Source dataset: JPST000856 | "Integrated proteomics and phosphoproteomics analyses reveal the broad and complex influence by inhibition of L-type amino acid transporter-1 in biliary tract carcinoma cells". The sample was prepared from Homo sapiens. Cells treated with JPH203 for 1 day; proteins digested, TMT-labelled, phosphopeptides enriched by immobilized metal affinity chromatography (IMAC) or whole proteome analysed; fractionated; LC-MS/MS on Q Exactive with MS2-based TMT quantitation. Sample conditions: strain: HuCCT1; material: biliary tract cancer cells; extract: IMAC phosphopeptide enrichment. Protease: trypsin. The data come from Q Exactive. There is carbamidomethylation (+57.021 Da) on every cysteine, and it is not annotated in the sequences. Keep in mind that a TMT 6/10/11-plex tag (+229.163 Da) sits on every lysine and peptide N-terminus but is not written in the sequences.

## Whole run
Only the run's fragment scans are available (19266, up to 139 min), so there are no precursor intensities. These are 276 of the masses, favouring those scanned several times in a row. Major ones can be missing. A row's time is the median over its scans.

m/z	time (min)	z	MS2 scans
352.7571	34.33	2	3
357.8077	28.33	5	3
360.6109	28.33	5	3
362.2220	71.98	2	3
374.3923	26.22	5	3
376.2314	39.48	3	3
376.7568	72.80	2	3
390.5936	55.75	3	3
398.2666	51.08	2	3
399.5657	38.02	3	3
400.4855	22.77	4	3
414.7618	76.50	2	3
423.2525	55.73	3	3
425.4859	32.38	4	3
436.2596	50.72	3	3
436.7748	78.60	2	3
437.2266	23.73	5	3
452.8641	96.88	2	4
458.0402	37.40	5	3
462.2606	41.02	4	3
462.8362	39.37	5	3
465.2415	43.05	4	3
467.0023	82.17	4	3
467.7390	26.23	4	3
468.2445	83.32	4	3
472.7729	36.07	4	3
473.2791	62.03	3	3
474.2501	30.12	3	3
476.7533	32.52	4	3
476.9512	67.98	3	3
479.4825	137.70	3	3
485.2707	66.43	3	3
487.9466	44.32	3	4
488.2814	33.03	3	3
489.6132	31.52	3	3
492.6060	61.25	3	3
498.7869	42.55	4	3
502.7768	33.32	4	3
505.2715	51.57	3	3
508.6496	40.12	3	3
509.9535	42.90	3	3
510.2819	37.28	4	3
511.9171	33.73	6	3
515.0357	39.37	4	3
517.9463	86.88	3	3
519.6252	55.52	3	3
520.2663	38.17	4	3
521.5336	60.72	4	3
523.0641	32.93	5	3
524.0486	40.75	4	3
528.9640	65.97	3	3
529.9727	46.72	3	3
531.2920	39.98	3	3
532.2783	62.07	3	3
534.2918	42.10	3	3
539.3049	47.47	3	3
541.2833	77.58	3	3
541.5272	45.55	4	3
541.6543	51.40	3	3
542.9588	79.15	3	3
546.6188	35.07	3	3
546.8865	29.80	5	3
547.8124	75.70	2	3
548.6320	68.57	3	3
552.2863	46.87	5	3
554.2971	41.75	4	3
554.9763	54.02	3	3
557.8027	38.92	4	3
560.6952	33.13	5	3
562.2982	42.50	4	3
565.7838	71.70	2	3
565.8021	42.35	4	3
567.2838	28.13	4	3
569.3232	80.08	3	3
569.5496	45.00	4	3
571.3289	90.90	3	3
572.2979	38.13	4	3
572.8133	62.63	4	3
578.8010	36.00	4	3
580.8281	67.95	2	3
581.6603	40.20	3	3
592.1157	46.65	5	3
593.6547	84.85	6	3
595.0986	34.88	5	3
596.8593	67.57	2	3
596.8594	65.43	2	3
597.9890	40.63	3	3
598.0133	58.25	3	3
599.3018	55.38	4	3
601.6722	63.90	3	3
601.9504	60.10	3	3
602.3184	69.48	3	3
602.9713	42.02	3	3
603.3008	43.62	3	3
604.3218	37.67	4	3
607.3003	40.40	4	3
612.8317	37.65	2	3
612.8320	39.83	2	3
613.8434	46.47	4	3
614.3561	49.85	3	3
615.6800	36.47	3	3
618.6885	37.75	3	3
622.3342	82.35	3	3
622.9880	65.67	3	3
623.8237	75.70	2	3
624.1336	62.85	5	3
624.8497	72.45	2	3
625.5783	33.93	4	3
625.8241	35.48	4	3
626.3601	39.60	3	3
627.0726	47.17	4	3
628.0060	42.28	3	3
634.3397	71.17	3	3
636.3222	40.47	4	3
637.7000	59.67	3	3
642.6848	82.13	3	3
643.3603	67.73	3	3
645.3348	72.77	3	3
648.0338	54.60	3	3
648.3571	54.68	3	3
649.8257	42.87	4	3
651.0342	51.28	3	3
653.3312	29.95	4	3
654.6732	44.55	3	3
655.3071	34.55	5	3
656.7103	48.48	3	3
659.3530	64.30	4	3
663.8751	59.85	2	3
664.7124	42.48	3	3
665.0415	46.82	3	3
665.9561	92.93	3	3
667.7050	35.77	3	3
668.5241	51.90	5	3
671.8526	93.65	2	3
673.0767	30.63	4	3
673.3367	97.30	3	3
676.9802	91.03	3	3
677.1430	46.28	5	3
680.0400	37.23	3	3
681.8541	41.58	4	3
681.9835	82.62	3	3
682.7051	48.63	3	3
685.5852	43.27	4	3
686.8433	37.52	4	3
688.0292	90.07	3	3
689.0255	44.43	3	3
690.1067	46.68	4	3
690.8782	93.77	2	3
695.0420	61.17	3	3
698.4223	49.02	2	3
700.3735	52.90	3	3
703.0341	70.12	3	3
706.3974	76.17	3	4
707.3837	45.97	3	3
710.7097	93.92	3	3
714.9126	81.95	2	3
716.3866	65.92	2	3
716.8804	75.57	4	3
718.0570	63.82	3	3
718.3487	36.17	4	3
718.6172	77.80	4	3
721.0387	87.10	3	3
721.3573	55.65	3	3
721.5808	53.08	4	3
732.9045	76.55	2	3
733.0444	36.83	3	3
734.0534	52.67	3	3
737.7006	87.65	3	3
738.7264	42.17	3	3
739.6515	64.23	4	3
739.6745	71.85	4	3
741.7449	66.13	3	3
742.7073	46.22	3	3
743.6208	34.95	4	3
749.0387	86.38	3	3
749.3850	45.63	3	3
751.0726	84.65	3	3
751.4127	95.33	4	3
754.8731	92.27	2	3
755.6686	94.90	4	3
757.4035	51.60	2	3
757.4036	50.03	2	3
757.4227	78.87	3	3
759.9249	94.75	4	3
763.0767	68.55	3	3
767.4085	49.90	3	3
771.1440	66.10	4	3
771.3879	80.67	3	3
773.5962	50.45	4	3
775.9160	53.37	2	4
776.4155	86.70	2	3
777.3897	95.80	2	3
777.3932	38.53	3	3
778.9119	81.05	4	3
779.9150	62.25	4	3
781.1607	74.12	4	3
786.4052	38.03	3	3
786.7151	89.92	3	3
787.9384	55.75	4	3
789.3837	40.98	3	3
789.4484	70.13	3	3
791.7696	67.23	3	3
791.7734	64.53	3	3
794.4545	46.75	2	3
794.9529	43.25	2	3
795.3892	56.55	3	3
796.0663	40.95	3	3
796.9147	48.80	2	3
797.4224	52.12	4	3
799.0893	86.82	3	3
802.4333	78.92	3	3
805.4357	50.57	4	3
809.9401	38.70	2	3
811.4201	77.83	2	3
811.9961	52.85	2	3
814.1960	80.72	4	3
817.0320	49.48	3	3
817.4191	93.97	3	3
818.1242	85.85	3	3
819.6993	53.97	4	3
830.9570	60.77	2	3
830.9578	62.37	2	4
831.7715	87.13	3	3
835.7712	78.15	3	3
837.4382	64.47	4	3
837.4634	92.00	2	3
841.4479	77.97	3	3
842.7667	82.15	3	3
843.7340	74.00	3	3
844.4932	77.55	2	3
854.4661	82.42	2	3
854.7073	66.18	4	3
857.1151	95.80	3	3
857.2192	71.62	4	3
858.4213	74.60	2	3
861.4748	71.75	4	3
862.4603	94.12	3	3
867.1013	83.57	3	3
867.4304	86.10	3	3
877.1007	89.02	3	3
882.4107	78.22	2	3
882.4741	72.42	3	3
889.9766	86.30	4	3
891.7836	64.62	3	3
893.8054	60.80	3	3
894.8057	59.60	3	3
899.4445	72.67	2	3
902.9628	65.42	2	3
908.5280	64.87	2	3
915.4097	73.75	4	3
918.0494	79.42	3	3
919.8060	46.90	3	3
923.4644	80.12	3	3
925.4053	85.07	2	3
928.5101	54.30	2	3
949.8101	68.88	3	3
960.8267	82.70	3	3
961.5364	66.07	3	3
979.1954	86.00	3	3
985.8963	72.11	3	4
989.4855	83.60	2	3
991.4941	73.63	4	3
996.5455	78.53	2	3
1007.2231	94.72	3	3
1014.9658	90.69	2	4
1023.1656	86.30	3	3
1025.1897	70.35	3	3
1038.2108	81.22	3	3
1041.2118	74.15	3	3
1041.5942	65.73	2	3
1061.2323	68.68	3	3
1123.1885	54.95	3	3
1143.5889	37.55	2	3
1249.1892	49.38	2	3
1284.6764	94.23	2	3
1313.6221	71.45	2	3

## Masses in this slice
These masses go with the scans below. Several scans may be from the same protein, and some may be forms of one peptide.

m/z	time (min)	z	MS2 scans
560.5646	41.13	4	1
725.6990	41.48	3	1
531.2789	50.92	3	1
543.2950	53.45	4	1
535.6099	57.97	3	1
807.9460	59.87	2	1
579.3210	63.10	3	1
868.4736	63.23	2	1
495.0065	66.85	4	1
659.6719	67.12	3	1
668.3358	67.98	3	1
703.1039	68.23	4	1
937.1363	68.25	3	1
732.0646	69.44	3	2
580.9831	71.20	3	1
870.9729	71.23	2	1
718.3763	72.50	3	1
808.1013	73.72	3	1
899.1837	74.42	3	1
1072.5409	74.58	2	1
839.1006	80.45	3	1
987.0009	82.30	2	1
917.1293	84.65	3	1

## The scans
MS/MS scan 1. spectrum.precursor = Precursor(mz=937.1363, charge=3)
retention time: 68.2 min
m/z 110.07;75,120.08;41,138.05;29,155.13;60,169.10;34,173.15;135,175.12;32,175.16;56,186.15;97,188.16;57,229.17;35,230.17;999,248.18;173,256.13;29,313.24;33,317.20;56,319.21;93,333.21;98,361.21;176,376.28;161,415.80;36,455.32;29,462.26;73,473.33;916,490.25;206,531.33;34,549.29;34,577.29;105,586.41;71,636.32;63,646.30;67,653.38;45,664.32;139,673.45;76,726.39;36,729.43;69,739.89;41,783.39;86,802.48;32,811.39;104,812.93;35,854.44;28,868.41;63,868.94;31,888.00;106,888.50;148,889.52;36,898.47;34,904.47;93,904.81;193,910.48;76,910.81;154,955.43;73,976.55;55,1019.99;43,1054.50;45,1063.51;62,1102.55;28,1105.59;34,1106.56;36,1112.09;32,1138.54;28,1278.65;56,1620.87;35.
What each peak is:
120.08 → immonium F
230.17 → whole tag
333.21 → a1+
361.21 → b1+
376.28 → y1+
455.32 → y2-H2O+
462.26 → a2+
473.33 → y2+
490.25 → b2+
549.29 → a3+
577.29 → b3+
586.41 → y3+
636.32 → a4+
646.30 → b4-H2O+
664.32 → b4+
673.45 → y4+
739.89 → b10-H3PO4++
783.39 → a5+
802.48 → y5+
811.39 → b5+
868.41 → b6+
888.00 → y12++
888.50 → y12++ iso1
889.52 → y6+
904.47 → precursor-H3PO4+++
904.81 → precursor-H3PO4+++ iso1
976.55 → y7+
1019.99 → b15-H3PO4++
1063.51 → b16-H3PO4++
1105.59 → y8+
Match: MESSFGS[Phospho]PSKQESSESLPK [0.80]; MESSFGSPS[Phospho]KQESSESLPK [0.20]

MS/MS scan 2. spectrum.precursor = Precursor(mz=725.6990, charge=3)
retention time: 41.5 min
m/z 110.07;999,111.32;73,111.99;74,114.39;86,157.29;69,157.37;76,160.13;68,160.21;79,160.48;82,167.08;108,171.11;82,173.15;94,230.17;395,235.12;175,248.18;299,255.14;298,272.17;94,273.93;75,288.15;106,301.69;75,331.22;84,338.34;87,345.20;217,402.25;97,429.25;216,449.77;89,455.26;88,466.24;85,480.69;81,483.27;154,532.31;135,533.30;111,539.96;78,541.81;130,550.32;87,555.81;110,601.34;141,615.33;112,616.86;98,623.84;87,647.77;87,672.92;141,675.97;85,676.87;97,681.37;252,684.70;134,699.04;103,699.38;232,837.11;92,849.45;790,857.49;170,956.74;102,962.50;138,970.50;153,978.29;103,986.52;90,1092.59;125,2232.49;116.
What each peak is:
110.07 → immonium H
230.17 → whole tag
235.12 → internal PH
255.14 → y2-NH3+
272.17 → y2+
288.15 → internal MR
331.22 → b1+
345.20 → b4++
402.25 → b2+
429.25 → b6-H3PO4++
466.24 → y4-NH3+
483.27 → y4+
533.30 → b3+
681.37 → y6+
849.45 → y8+
857.49 → b6-H3PO4+
986.52 → y9+
Match: TAMRVS[Phospho]PHHPAPTPNPR [0.99]

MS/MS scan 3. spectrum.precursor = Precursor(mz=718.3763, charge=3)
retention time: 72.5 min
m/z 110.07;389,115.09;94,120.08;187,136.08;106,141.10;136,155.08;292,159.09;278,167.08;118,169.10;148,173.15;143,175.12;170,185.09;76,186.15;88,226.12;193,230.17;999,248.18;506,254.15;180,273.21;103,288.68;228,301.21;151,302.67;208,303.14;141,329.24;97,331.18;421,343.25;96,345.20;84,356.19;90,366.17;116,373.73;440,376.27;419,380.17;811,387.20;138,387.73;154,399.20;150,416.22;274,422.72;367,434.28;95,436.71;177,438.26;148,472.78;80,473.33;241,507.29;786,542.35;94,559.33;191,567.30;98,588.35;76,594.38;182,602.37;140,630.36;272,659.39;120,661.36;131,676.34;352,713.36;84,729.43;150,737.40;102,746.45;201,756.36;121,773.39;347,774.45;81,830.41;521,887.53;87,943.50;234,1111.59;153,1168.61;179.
What each peak is:
110.07 → immonium H
136.08 → immonium Y
141.10 → internal PA-CO
155.08 → internal PG
167.08 → internal PS-H2O
169.10 → internal PA
175.12 → y1+
185.09 → internal PS
226.12 → internal GPA
230.17 → whole tag
254.15 → b3-H3PO4++
273.21 → a1+
301.21 → b1+
302.67 → b4-H3PO4++
303.14 → b3++
331.18 → b5-H3PO4++
380.17 → b5++
387.20 → y7++
387.73 → b6-H3PO4++
399.20 → y4-NH3+
416.22 → y4+
436.71 → b6++
438.26 → b2+
472.78 → b8-H3PO4++
507.29 → b3-H3PO4+
661.36 → b5-H3PO4+
676.34 → y6+
756.36 → y7-NH3+
773.39 → y7+
774.45 → b6-H3PO4+
830.41 → y8+
887.53 → b7-H3PO4+
943.50 → y9+
1111.59 → y11+
1168.61 → y12+
Match: AHS[Phospho]PGLLGPALGPPYPSGR [0.99]

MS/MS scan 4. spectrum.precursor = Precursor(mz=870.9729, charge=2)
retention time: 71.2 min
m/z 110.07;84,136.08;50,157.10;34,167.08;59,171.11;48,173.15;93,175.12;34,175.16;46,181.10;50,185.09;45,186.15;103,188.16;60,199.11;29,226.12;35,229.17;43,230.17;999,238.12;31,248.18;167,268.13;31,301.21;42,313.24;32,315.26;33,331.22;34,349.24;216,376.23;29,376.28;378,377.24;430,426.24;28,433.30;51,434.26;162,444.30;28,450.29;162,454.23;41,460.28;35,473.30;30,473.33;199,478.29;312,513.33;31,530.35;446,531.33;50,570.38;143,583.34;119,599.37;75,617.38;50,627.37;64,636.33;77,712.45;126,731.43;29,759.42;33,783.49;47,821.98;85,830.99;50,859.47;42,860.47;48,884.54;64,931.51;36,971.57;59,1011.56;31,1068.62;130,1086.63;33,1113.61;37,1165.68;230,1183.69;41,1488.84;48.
What each peak is:
157.10 → internal PS-CO
167.08 → internal PS-H2O
171.11 → internal TP-CO
181.10 → internal TP-H2O
185.09 → internal PS
199.11 → internal TP
230.17 → whole tag
349.24 → a1+
376.28 → y1+
377.24 → b1+
433.30 → y2+
450.29 → a2+
454.23 → internal PPSTA
460.28 → b2-H2O+
478.29 → b2+
530.35 → y3+
583.34 → y10-H3PO4++
599.37 → y4-H3PO4+
712.45 → y5-H3PO4+
731.43 → a5+
759.42 → b5+
783.49 → y6-H3PO4+
821.98 → precursor-H3PO4++
860.47 → b6+
884.54 → y7-H3PO4+
931.51 → b7+
971.57 → y8-H3PO4+
1068.62 → y9-H3PO4+
1113.61 → b9-H3PO4+
1165.68 → y10-H3PO4+
Match: FTPPSTALS[Phospho]PGK [0.99]

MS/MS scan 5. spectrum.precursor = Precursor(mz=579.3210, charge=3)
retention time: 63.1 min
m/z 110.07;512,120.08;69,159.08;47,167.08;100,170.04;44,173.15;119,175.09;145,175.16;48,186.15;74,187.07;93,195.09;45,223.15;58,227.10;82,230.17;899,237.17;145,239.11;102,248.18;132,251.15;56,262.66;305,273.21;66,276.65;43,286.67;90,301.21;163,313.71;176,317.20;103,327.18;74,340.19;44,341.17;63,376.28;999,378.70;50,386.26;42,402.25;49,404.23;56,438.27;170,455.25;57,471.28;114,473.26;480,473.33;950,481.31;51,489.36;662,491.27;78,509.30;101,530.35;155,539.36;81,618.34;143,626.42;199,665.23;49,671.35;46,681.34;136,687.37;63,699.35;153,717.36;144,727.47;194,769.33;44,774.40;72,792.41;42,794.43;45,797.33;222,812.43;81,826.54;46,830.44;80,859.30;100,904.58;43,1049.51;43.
What each peak is:
110.07 → immonium H
230.17 → whole tag
313.71 → y3++
317.20 → b1+
340.19 → internal PEL
376.28 → y1+
404.23 → b2+
473.26 → b3-H3PO4+
489.36 → y2+
626.42 → y3+
699.35 → b5-H3PO4+
727.47 → y4+
769.33 → a5+
797.33 → b5+
812.43 → b6-H3PO4+
826.54 → y5+
Match: SSS[Phospho]PELVTHLK [0.98]

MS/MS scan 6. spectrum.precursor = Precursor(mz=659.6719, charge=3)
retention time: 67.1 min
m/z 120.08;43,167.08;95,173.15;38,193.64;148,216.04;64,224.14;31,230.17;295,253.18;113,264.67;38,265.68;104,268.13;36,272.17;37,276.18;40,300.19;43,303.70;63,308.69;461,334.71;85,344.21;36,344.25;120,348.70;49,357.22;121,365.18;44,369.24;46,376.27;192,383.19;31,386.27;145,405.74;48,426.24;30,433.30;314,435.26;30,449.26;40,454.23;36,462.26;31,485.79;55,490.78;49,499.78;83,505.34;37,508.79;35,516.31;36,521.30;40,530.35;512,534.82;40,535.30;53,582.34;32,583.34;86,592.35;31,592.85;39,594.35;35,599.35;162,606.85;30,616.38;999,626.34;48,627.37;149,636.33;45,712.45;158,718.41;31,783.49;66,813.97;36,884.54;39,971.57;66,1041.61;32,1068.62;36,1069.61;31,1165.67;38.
Relative to scan 4, the neutral mass is about 236.06 Da heavier. The peaks in common include scan 4's y1+, y2+ and y3+.
What each peak is:
120.08 → immonium F
193.64 → b1++
230.17 → whole tag
265.68 → y3++
300.19 → y4-H3PO4++
308.69 → b3-H3PO4++
357.22 → b4-H3PO4++
376.27 → y1+
383.19 → internal PPST
386.27 → b1+
405.74 → b5-H3PO4++
433.30 → y2+
449.26 → b6-H3PO4++
454.23 → internal PPSTA
499.78 → b7-H3PO4++
505.34 → a2+
516.31 → b2-NH3+
530.35 → y3+
534.82 → y9-H3PO4++
535.30 → b8-H3PO4++
583.34 → y10-H3PO4++
616.38 → b3-H3PO4+
712.45 → y5-H3PO4+
783.49 → y6-H3PO4+
884.54 → y7-H3PO4+
971.57 → y8-H3PO4+
1068.62 → y9-H3PO4+
1165.67 → y10-H3PO4+
Match: RFT[Phospho]PPSTALS[Phospho]PGK [0.99]

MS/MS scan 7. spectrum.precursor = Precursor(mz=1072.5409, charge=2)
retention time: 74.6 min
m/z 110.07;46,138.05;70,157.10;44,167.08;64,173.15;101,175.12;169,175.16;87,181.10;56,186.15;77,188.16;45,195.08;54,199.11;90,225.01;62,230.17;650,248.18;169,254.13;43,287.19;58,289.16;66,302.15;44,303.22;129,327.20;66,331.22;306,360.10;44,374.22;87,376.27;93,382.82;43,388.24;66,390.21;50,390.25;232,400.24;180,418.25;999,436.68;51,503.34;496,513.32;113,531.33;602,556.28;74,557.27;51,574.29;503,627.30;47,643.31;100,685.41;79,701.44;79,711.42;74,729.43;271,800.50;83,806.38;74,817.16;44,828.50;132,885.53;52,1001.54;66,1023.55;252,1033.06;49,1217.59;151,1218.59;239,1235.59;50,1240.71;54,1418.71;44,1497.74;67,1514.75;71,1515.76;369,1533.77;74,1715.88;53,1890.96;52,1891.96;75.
What each peak is:
157.10 → internal VG
175.12 → y1+
181.10 → internal PT-H2O
199.11 → internal PT
230.17 → whole tag
289.16 → y2+
303.22 → a1+
331.22 → b1+
390.21 → y3+
390.25 → a2+
400.24 → b2-H2O+
418.25 → b2+
503.34 → a3+
513.32 → b3-H2O+
531.33 → b3+
556.28 → y5-H2O+
557.27 → y5-NH3+
574.29 → y5+
643.31 → y6-H3PO4+
701.44 → a5+
711.42 → b5-H2O+
729.43 → b5+
800.50 → a6+
806.38 → y7-H3PO4+
828.50 → b6+
885.53 → b7+
1217.59 → y12-H3PO4+
1218.59 → y12-H3PO4+ iso1
1514.75 → y15-H3PO4+
1515.76 → y15-H3PO4+ iso1
Match: TSLPTVGPSGLYS[Phospho]PSTNR with an M+1 precursor [0.98]

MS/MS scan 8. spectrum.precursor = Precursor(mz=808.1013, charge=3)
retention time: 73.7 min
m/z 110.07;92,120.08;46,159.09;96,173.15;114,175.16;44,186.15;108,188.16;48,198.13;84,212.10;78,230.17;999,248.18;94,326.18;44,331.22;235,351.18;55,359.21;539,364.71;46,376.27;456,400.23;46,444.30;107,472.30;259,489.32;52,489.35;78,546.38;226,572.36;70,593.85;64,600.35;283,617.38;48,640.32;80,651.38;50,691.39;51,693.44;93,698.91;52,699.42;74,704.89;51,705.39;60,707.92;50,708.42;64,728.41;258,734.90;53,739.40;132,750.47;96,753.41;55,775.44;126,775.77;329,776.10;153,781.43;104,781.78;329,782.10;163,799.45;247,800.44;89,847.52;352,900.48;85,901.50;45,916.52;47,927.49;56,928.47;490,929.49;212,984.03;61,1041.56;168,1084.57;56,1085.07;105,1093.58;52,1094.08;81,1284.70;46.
What each peak is:
120.08 → immonium F
212.10 → internal PN
230.17 → whole tag
331.22 → a1+
359.21 → b1+
376.27 → y1+
444.30 → a2+
472.30 → b2+
489.35 → y2+
546.38 → y3+
572.36 → a3+
600.35 → b3+
698.91 → y11-H3PO4++
699.42 → y11-H3PO4++ iso1
704.89 → b10++
705.39 → b10++ iso1
728.41 → b4+
739.40 → b11-H3PO4++
750.47 → y5+
775.44 → precursor-H3PO4+++
775.77 → precursor-H3PO4+++ iso1
781.43 → b5-H2O+
799.45 → b5+
847.52 → y6+
Match: ELQQAELPNRS[Phospho]PGFGIK [0.99]

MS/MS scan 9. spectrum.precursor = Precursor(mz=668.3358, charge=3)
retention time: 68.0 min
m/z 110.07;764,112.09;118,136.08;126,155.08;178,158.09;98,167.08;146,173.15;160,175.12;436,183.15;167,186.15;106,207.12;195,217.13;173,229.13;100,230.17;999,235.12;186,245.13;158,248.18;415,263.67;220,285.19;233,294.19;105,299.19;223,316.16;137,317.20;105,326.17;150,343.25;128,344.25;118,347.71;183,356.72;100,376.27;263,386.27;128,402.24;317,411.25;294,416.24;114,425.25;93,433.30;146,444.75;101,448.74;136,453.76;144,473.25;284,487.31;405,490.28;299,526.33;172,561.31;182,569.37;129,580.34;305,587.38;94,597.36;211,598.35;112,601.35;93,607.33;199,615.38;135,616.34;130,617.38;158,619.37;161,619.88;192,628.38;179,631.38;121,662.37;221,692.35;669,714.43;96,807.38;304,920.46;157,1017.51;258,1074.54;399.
What each peak is:
110.07 → immonium H
112.09 → immonium R-NH3
155.08 → internal GP
158.09 → y1-NH3+
175.12 → y1+
207.12 → internal PH-CO
217.13 → internal PF-CO
229.13 → y2-NH3+
230.17 → whole tag
235.12 → internal PH
245.13 → internal PF
263.67 → b3-H3PO4++
299.19 → b4-H3PO4++
316.16 → internal APF
326.17 → internal PLD
347.71 → b5-H3PO4++
386.27 → b1+
416.24 → b6-H3PO4++
444.75 → b7-H3PO4++
473.25 → y4-NH3+
490.28 → y4+
526.33 → b3-H3PO4+
561.31 → y5+
597.36 → b4-H3PO4+
607.33 → b10-H3PO4++
692.35 → y6+
807.38 → y7+
920.46 → y8+
1017.51 → y9+
1074.54 → y10+
Match: RAS[Phospho]APHGPLDMAPFAR [0.99]

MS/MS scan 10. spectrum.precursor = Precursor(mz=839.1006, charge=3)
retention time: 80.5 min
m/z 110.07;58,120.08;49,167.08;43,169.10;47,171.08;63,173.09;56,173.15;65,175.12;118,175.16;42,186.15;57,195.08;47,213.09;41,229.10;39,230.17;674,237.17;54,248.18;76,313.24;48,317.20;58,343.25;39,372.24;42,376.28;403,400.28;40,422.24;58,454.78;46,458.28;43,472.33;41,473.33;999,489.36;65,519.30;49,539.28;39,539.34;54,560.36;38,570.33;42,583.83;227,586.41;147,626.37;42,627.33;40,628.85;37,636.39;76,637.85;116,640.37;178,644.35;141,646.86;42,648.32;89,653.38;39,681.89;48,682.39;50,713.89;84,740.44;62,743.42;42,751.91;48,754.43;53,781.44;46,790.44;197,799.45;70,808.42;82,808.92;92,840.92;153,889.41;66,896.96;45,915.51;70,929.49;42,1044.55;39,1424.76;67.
What each peak is:
175.12 → y1+
230.17 → whole tag
372.24 → b3-H3PO4++
627.33 → y5-NH3+
637.85 → b8-H3PO4++
644.35 → y5+
743.42 → y6+
751.91 → b10-H3PO4++
915.51 → y8+
1044.55 → y9+
Match: KSS[Phospho]TVSEDVEATVPMLQR [0.50]; KS[Phospho]STVSEDVEATVPMLQR [0.25]; KSSTVS[Phospho]EDVEATVPMLQR [0.05]; something unlisted [0.20]

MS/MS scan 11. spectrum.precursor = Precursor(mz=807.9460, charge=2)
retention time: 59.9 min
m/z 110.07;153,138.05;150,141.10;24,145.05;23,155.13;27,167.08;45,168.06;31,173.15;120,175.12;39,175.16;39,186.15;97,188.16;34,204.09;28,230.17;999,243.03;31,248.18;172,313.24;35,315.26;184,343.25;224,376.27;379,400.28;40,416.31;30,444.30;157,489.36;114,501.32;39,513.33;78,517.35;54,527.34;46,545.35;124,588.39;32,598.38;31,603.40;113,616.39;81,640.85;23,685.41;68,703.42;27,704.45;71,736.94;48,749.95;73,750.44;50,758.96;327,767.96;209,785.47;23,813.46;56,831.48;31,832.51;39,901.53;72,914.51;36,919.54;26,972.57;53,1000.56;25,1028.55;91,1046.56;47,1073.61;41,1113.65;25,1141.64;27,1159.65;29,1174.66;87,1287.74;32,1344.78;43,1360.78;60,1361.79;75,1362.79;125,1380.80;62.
What each peak is:
230.17 → whole tag
315.26 → a1+
343.25 → b1+
376.27 → y1+
416.31 → a2+
444.30 → b2+
489.36 → y2+
517.35 → a3+
527.34 → b3-H2O+
545.35 → b3+
588.39 → a4+
598.38 → b4-H2O+
603.40 → y3+
616.39 → b4+
685.41 → b5-H3PO4+
704.45 → y4+
758.96 → precursor-H3PO4++
813.46 → b6-H3PO4+
832.51 → y5+
901.53 → y6-H3PO4+
914.51 → b7-H3PO4+
972.57 → y7-H3PO4+
1028.55 → b8-H3PO4+
1073.61 → y8-H3PO4+
1141.64 → b9-H3PO4+
1174.66 → y9-H3PO4+
Match: LTTAS[Phospho]QTNIK [0.90]; LTTASQT[Phospho]NIK [0.10]

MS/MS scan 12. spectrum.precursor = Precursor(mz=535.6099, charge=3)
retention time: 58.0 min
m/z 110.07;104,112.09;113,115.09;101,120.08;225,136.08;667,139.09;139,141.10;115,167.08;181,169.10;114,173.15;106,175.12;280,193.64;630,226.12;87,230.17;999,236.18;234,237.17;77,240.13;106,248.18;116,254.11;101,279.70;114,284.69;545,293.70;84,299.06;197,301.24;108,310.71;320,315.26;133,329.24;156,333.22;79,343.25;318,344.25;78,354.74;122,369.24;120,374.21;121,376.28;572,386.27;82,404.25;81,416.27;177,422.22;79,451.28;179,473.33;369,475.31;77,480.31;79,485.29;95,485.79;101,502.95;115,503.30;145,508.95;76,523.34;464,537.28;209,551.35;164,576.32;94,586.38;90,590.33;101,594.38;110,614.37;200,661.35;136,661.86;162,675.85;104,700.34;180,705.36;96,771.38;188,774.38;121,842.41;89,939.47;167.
What each peak is:
112.09 → immonium R-NH3
136.08 → immonium Y
175.12 → y1+
193.64 → b1++
230.17 → whole tag
240.13 → internal PAA
284.69 → b3-H3PO4++
333.22 → b4-H3PO4++
374.21 → y3+
386.27 → b1+
404.25 → b6-H3PO4++
485.79 → b7-H3PO4++
502.95 → precursor-H3PO4+++
537.28 → y4+
700.34 → y5+
771.38 → y6+
842.41 → y7+
939.47 → y8+
Match: RLS[Phospho]PAAYYAQR [0.99]

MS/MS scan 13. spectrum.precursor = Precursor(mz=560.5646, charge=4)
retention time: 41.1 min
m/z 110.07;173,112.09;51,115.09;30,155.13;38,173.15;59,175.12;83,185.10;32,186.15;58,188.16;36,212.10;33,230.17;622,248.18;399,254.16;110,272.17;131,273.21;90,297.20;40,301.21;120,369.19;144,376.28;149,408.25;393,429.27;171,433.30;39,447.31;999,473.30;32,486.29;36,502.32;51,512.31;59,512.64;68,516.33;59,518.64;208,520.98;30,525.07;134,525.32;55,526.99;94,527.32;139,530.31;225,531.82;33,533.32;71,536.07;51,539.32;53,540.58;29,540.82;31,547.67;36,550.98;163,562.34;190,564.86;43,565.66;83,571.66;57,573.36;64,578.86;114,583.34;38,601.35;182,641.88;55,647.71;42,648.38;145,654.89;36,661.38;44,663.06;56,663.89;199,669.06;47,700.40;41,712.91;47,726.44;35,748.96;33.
What each peak is: none
Match: no peptide assigned

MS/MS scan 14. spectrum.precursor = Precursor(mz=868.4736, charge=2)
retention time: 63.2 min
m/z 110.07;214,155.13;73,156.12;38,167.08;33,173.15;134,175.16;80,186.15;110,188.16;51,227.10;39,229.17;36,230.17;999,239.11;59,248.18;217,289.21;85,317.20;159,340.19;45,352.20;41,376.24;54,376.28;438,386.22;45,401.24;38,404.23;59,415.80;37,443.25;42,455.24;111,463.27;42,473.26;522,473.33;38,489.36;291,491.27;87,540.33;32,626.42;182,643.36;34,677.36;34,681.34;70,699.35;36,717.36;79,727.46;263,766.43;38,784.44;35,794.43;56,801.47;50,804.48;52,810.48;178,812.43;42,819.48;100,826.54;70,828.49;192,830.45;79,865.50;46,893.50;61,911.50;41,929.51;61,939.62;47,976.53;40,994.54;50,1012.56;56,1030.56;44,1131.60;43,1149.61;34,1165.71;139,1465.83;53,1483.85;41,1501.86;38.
The same neutral mass as scan 5, in a different charge state and at about the same time. Shared peaks include scan 5's b1+, b2+, y1+, y2+, y3+, y4+ and y5+.
What each peak is:
110.07 → immonium H
227.10 → internal PE
230.17 → whole tag
239.11 → internal TH
289.21 → a1+
317.20 → b1+
340.19 → internal PEL
352.20 → internal THL
376.24 → a2+
376.28 → y1+
386.22 → b2-H2O+
404.23 → b2+
473.26 → b3-H3PO4+
489.36 → y2+
626.42 → y3+
677.36 → internal PELVTH
699.35 → b5-H3PO4+
727.46 → y4+
812.43 → b6-H3PO4+
819.48 → precursor-H3PO4++
826.54 → y5+
911.50 → b7-H3PO4+
939.62 → y6+
1012.56 → b8-H3PO4+
1149.61 → b9-H3PO4+
1165.71 → y8+
Match: SSS[Phospho]PELVTHLK [0.98]

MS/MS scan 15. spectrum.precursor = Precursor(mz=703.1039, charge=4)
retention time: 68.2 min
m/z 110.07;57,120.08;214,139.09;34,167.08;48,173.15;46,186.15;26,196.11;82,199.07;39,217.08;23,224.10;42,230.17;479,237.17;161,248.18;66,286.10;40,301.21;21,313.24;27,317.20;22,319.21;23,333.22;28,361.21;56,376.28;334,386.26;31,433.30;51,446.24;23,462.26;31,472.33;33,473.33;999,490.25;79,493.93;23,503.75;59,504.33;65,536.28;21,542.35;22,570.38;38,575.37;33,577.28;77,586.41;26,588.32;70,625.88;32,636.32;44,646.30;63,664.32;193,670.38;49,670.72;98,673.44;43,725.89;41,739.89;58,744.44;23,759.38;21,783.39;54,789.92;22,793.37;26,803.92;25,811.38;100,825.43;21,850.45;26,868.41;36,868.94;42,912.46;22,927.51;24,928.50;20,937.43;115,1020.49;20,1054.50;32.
What each peak is:
120.08 → immonium F
199.07 → internal ES-H2O
217.08 → internal ES
230.17 → whole tag
237.17 → y2++
333.22 → a1+
361.21 → b1+
376.28 → y1+
462.26 → a2+
473.33 → y2+
490.25 → b2+
542.35 → internal PSK
577.28 → b3+
586.41 → y3+
636.32 → a4+
646.30 → b4-H2O+
664.32 → b4+
673.44 → y4+
739.89 → b10-H3PO4++
783.39 → a5+
793.37 → b5-H2O+
803.92 → b11-H3PO4++
811.38 → b5+
868.41 → b6+
937.43 → b7-H3PO4+
Match: MESSFGS[Phospho]PSKQESSESLPK [0.90]; MESSFGSPS[Phospho]KQESSESLPK [0.05]

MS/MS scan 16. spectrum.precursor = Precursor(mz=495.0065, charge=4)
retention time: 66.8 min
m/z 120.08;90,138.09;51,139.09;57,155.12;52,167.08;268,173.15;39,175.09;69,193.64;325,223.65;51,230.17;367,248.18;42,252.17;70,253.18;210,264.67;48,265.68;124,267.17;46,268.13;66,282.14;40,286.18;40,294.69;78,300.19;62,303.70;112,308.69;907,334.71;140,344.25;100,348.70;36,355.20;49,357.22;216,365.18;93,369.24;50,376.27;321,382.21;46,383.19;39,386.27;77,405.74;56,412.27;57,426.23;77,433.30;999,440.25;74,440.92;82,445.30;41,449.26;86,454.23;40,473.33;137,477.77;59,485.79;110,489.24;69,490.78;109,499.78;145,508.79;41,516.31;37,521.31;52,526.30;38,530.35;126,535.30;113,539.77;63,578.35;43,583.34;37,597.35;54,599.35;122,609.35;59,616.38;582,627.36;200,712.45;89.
The same neutral mass as scan 6, at another charge and at about the same time. Shared peaks include scan 6's b1+, b1++, y1+, y2+, y3+ and y3++.
What each peak is:
120.08 → immonium F
193.64 → b1++
230.17 → whole tag
265.68 → y3++
267.17 → b2++
282.14 → internal PPS
300.19 → y4-H3PO4++
308.69 → b3-H3PO4++
357.22 → b4-H3PO4++
376.27 → y1+
383.19 → internal PPST
386.27 → b1+
405.74 → b5-H3PO4++
433.30 → y2+
449.26 → b6-H3PO4++
454.23 → internal PPSTA
489.24 → b6-H2O++
499.78 → b7-H3PO4++
516.31 → b2-NH3+
530.35 → y3+
535.30 → b8-H3PO4++
539.77 → b7-H2O++
583.34 → y10-H3PO4++
616.38 → b3-H3PO4+
712.45 → y5-H3PO4+
Match: RFT[Phospho]PPSTALS[Phospho]PGK [0.99]

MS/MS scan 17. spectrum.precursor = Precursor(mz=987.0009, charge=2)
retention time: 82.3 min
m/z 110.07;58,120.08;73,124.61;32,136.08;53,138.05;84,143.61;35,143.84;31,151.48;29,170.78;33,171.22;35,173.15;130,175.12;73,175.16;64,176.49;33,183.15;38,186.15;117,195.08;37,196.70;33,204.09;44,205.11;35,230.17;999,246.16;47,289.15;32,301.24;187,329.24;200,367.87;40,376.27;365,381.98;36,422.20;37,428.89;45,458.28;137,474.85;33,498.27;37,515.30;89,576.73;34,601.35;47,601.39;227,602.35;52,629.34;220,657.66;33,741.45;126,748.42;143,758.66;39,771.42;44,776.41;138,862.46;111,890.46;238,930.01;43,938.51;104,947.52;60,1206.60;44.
What each peak is:
120.08 → immonium F
230.17 → whole tag
301.24 → a1+
329.24 → b1+
376.27 → y1+
458.28 → b2+
515.30 → b3+
601.39 → y3+
629.34 → b4+
741.45 → y5-H3PO4+
748.42 → a5+
776.41 → b5+
862.46 → a6+
890.46 → b6+
Match: VEGNFNPFAS[Phospho]PQK [0.99]

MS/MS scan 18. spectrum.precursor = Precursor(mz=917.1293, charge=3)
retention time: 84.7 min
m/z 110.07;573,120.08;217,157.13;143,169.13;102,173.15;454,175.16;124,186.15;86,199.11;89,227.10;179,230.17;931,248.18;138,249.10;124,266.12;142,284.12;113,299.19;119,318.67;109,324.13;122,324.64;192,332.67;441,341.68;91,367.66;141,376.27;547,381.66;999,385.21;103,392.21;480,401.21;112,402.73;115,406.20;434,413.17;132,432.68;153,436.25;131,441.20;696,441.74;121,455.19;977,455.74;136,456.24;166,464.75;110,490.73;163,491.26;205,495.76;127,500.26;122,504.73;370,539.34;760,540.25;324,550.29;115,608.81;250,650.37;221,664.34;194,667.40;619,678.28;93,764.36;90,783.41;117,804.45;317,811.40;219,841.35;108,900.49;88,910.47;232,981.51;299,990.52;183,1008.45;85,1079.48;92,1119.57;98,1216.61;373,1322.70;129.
What each peak is:
110.07 → immonium H
120.08 → immonium F
199.11 → internal PE-CO
227.10 → internal PE
230.17 → whole tag
266.12 → internal HQ
284.12 → internal PEG
324.13 → internal GEH
324.64 → b3++
332.67 → b4-H3PO4++
376.27 → y1+
381.66 → b4++
402.73 → y4++
406.20 → b5-H3PO4++
413.17 → internal PEGE
436.25 → b2-H3PO4+
455.19 → b5++
455.74 → b6-H3PO4++
491.26 → b7-H3PO4++
495.76 → y6++
504.73 → b6++
539.34 → y2+
540.25 → b7++
550.29 → b3-H3PO4+
608.81 → y8++
650.37 → y3-NH3+
664.34 → b4-H3PO4+
667.40 → y3+
678.28 → internal PEGEHQ
804.45 → y4+
811.40 → b5-H3PO4+
910.47 → b6-H3PO4+
981.51 → b7-H3PO4+
990.52 → y6+
1008.45 → b6+
1079.48 → b7+
1119.57 → y7+
1216.61 → y8+
1322.70 → b10-H3PO4+
Match: S[Phospho]HNNFVAILDLPEGEHQYK [0.99]

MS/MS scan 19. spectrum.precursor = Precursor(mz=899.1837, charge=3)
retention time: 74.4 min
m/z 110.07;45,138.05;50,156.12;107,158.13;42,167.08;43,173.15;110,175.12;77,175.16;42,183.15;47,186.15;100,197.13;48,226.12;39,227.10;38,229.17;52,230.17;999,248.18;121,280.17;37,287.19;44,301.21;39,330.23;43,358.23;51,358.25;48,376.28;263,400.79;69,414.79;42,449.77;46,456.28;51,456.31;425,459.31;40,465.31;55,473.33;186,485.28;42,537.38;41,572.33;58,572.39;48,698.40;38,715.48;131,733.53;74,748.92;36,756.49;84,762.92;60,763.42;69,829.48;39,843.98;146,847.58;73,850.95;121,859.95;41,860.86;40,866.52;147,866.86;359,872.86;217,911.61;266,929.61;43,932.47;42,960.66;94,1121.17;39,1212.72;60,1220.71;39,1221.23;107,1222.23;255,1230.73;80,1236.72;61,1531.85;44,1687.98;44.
What each peak is:
230.17 → whole tag
287.19 → b1+
330.23 → a2+
358.23 → b2+
358.25 → b3++
376.28 → y1+
414.79 → b4++
456.31 → b5-H3PO4++
537.38 → y5++
698.40 → b9-H3PO4++
715.48 → b3+
733.53 → y2+
762.92 → b10-H3PO4++
763.42 → b10-H3PO4++ iso1
843.98 → y10++
847.58 → y3+
866.52 → precursor-H3PO4+++
866.86 → precursor-H3PO4+++ iso1
911.61 → b5-H3PO4+
960.66 → y4+
Match: GAKLT[Phospho]PEEEEILNKK [0.99]

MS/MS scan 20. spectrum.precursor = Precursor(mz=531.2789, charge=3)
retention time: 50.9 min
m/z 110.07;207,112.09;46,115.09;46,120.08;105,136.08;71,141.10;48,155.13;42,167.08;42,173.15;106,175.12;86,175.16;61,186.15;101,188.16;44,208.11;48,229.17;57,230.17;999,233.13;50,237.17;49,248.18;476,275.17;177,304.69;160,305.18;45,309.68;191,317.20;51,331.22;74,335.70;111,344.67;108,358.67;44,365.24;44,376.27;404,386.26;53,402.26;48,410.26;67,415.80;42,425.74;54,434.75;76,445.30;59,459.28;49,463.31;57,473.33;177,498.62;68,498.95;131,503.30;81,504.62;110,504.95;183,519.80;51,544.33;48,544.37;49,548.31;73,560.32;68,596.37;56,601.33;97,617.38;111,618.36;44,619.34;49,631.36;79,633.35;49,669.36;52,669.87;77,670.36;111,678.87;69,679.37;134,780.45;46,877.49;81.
What each peak is:
112.09 → immonium R-NH3
120.08 → immonium F
230.17 → whole tag
331.22 → b1+
376.27 → y1+
445.30 → y2-H3PO4+
498.62 → precursor-H3PO4+++
544.33 → b4+
560.32 → y3-H3PO4+
631.36 → b5+
Match: TVGGSFRDS[Phospho]K [0.80]; TVGGS[Phospho]FRDSK [0.10]

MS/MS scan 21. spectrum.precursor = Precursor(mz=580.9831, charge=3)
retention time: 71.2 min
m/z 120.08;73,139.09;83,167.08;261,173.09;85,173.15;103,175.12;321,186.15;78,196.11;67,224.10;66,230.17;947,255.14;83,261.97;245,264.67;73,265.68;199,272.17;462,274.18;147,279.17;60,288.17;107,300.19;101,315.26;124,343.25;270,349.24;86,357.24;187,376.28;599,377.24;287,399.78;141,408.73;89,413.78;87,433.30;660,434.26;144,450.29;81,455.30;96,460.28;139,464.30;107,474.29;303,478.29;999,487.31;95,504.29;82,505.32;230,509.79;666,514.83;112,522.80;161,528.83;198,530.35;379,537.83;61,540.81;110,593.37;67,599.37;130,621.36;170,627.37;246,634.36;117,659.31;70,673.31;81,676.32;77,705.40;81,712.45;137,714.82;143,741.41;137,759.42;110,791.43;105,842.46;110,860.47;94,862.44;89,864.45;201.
The same neutral mass as scan 4, in a different charge state and at about the same time. Shared peaks include scan 4's b1+, b2+, b5+, b6+, y1+, y2+ and y3+.
What each peak is:
120.08 → immonium F
230.17 → whole tag
265.68 → y3++
300.19 → y4-H3PO4++
349.24 → a1+
376.28 → y1+
377.24 → b1+
433.30 → y2+
450.29 → a2+
460.28 → b2-H2O+
478.29 → b2+
530.35 → y3+
599.37 → y4-H3PO4+
712.45 → y5-H3PO4+
741.41 → b5-H2O+
759.42 → b5+
842.46 → b6-H2O+
860.47 → b6+
Match: FTPPSTALS[Phospho]PGK [0.99]

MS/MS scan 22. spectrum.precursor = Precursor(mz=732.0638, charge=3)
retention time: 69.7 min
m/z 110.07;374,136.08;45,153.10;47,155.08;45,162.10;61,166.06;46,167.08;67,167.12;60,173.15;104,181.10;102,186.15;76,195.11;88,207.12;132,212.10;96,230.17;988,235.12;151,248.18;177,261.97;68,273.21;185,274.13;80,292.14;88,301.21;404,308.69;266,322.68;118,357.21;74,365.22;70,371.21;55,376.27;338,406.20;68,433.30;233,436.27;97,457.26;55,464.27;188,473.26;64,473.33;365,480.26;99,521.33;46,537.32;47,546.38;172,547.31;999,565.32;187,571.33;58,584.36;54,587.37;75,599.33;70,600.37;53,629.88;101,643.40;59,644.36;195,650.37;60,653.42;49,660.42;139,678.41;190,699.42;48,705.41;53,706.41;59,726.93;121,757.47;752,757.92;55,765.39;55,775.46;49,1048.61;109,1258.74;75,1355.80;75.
What each peak is:
110.07 → immonium H
136.08 → immonium Y
155.08 → internal GP
167.12 → internal PP-CO
195.11 → internal PP
207.12 → internal PH-CO
212.10 → internal PN
230.17 → whole tag
235.12 → internal PH
273.21 → a1+
292.14 → internal GPH
301.21 → b1+
365.22 → internal PPLG
376.27 → y1+
433.30 → y2+
436.27 → a2+
464.27 → b2+
546.38 → y3+
547.31 → b3-H3PO4+
599.33 → internal PPLGPH
629.88 → y10++
643.40 → y4-NH3+
644.36 → b4-H3PO4+
660.42 → y4+
678.41 → y11++
726.93 → y12++
757.47 → y5+
775.46 → y13++
1048.61 → y8+
1258.74 → y10+
1355.80 → y11+
Match: AYT[Phospho]PPPPLGPHPNLGK [0.99]

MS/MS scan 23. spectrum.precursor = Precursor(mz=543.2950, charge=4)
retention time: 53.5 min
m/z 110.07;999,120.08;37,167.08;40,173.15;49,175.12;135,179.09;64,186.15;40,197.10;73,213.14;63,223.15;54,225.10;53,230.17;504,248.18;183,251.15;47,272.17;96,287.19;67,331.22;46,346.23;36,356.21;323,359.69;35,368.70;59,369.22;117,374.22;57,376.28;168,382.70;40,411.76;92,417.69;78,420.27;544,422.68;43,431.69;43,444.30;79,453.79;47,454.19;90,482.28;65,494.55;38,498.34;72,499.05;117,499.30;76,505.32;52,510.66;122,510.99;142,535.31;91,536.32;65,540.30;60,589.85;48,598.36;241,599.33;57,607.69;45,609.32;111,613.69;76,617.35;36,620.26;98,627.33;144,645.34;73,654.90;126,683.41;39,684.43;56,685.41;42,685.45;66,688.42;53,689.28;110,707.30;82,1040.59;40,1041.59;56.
What each peak is:
110.07 → immonium H
197.10 → internal SH-CO
223.15 → internal HL-CO
225.10 → internal SH
230.17 → whole tag
251.15 → internal HL
287.19 → b1+
356.21 → b2-H3PO4+
376.28 → y1+
382.70 → b6-H3PO4++
411.76 → y5-NH3++
420.27 → y5++
422.68 → b6-H2O++
431.69 → b6++
454.19 → b2+
540.30 → b4-H3PO4+
589.85 → y9-NH3++
598.36 → y9++
620.26 → b4-H2O+
627.33 → b5-H3PO4+
654.90 → y10++
685.45 → y4-NH3+
707.30 → b5-H2O+
Match: GS[Phospho]PSSHLLGADHGLRK [0.95]

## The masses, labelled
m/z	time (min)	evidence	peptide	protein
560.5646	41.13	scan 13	not assigned	-
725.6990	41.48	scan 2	TAMRVS[Phospho]PHHPAPTPNPR	RUNX1
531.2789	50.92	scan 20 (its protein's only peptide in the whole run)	TVGGSFRDS[Phospho]K (site uncertain)	ARMC9 (rests on one peptide)
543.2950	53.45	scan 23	GS[Phospho]PSSHLLGADHGLRK	PRPF40B
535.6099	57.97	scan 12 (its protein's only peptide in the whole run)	RLS[Phospho]PAAYYAQR	AMBRA1 (rests on one peptide)
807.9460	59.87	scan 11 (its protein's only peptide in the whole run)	LTTAS[Phospho]QTNIK (site uncertain)	NOL7 (rests on one peptide)
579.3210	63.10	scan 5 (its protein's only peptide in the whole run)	SSS[Phospho]PELVTHLK	ARHGAP1 (rests on one peptide)
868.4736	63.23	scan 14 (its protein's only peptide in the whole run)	SSS[Phospho]PELVTHLK	ARHGAP1 (rests on one peptide)
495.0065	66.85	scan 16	RFT[Phospho]PPSTALS[Phospho]PGK	RUNX1
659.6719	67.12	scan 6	RFT[Phospho]PPSTALS[Phospho]PGK	RUNX1
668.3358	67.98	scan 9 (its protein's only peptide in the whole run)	RAS[Phospho]APHGPLDMAPFAR	PHETA1 (rests on one peptide)
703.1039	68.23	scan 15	MESSFGS[Phospho]PSKQESSESLPK (site uncertain)	ATF7IP
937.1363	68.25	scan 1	MESSFGS[Phospho]PSKQESSESLPK (site uncertain)	ATF7IP
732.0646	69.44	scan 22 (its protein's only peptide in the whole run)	AYT[Phospho]PPPPLGPHPNLGK	HELZ (rests on one peptide)
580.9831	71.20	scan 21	FTPPSTALS[Phospho]PGK	RUNX1
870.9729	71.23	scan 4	FTPPSTALS[Phospho]PGK	RUNX1
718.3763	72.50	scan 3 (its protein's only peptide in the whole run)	AHS[Phospho]PGLLGPALGPPYPSGR	BAIAP2L2 (rests on one peptide)
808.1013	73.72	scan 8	ELQQAELPNRS[Phospho]PGFGIK	PRPF40B
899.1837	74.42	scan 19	GAKLT[Phospho]PEEEEILNKK	RPS8
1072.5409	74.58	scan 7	TSLPTVGPSGLYS[Phospho]PSTNR with an M+1 precursor	ATF7IP
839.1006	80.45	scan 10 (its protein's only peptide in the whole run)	KSS[Phospho]TVSEDVEATVPMLQR (site uncertain)	LRRC8A (rests on one peptide)
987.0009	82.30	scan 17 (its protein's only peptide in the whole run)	VEGNFNPFAS[Phospho]PQK	ILRUN (rests on one peptide)
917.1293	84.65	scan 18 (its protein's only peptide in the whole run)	S[Phospho]HNNFVAILDLPEGEHQYK	PRKAB1 (rests on one peptide)

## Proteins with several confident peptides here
- Scans 1, 7 and 15: 2 peptides of Activating transcription factor 7-interacting protein 1 (ATF7IP, Q6VMQ6). These scans cover residues 471-489 and 887-904 of its 1270 residues.
- Scans 2, 4, 6, 16 and 21: 3 peptides of Runt-related transcription factor 1 (RUNX1, Q01196). These scans cover residues 12-24 and 207-223 of its 453 residues.
- Scans 8 and 23: 2 peptides of Pre-mRNA-processing factor 40 homolog B (PRPF40B, Q6NWY9). These scans cover residues 763-778 and 822-838 of its 871 residues.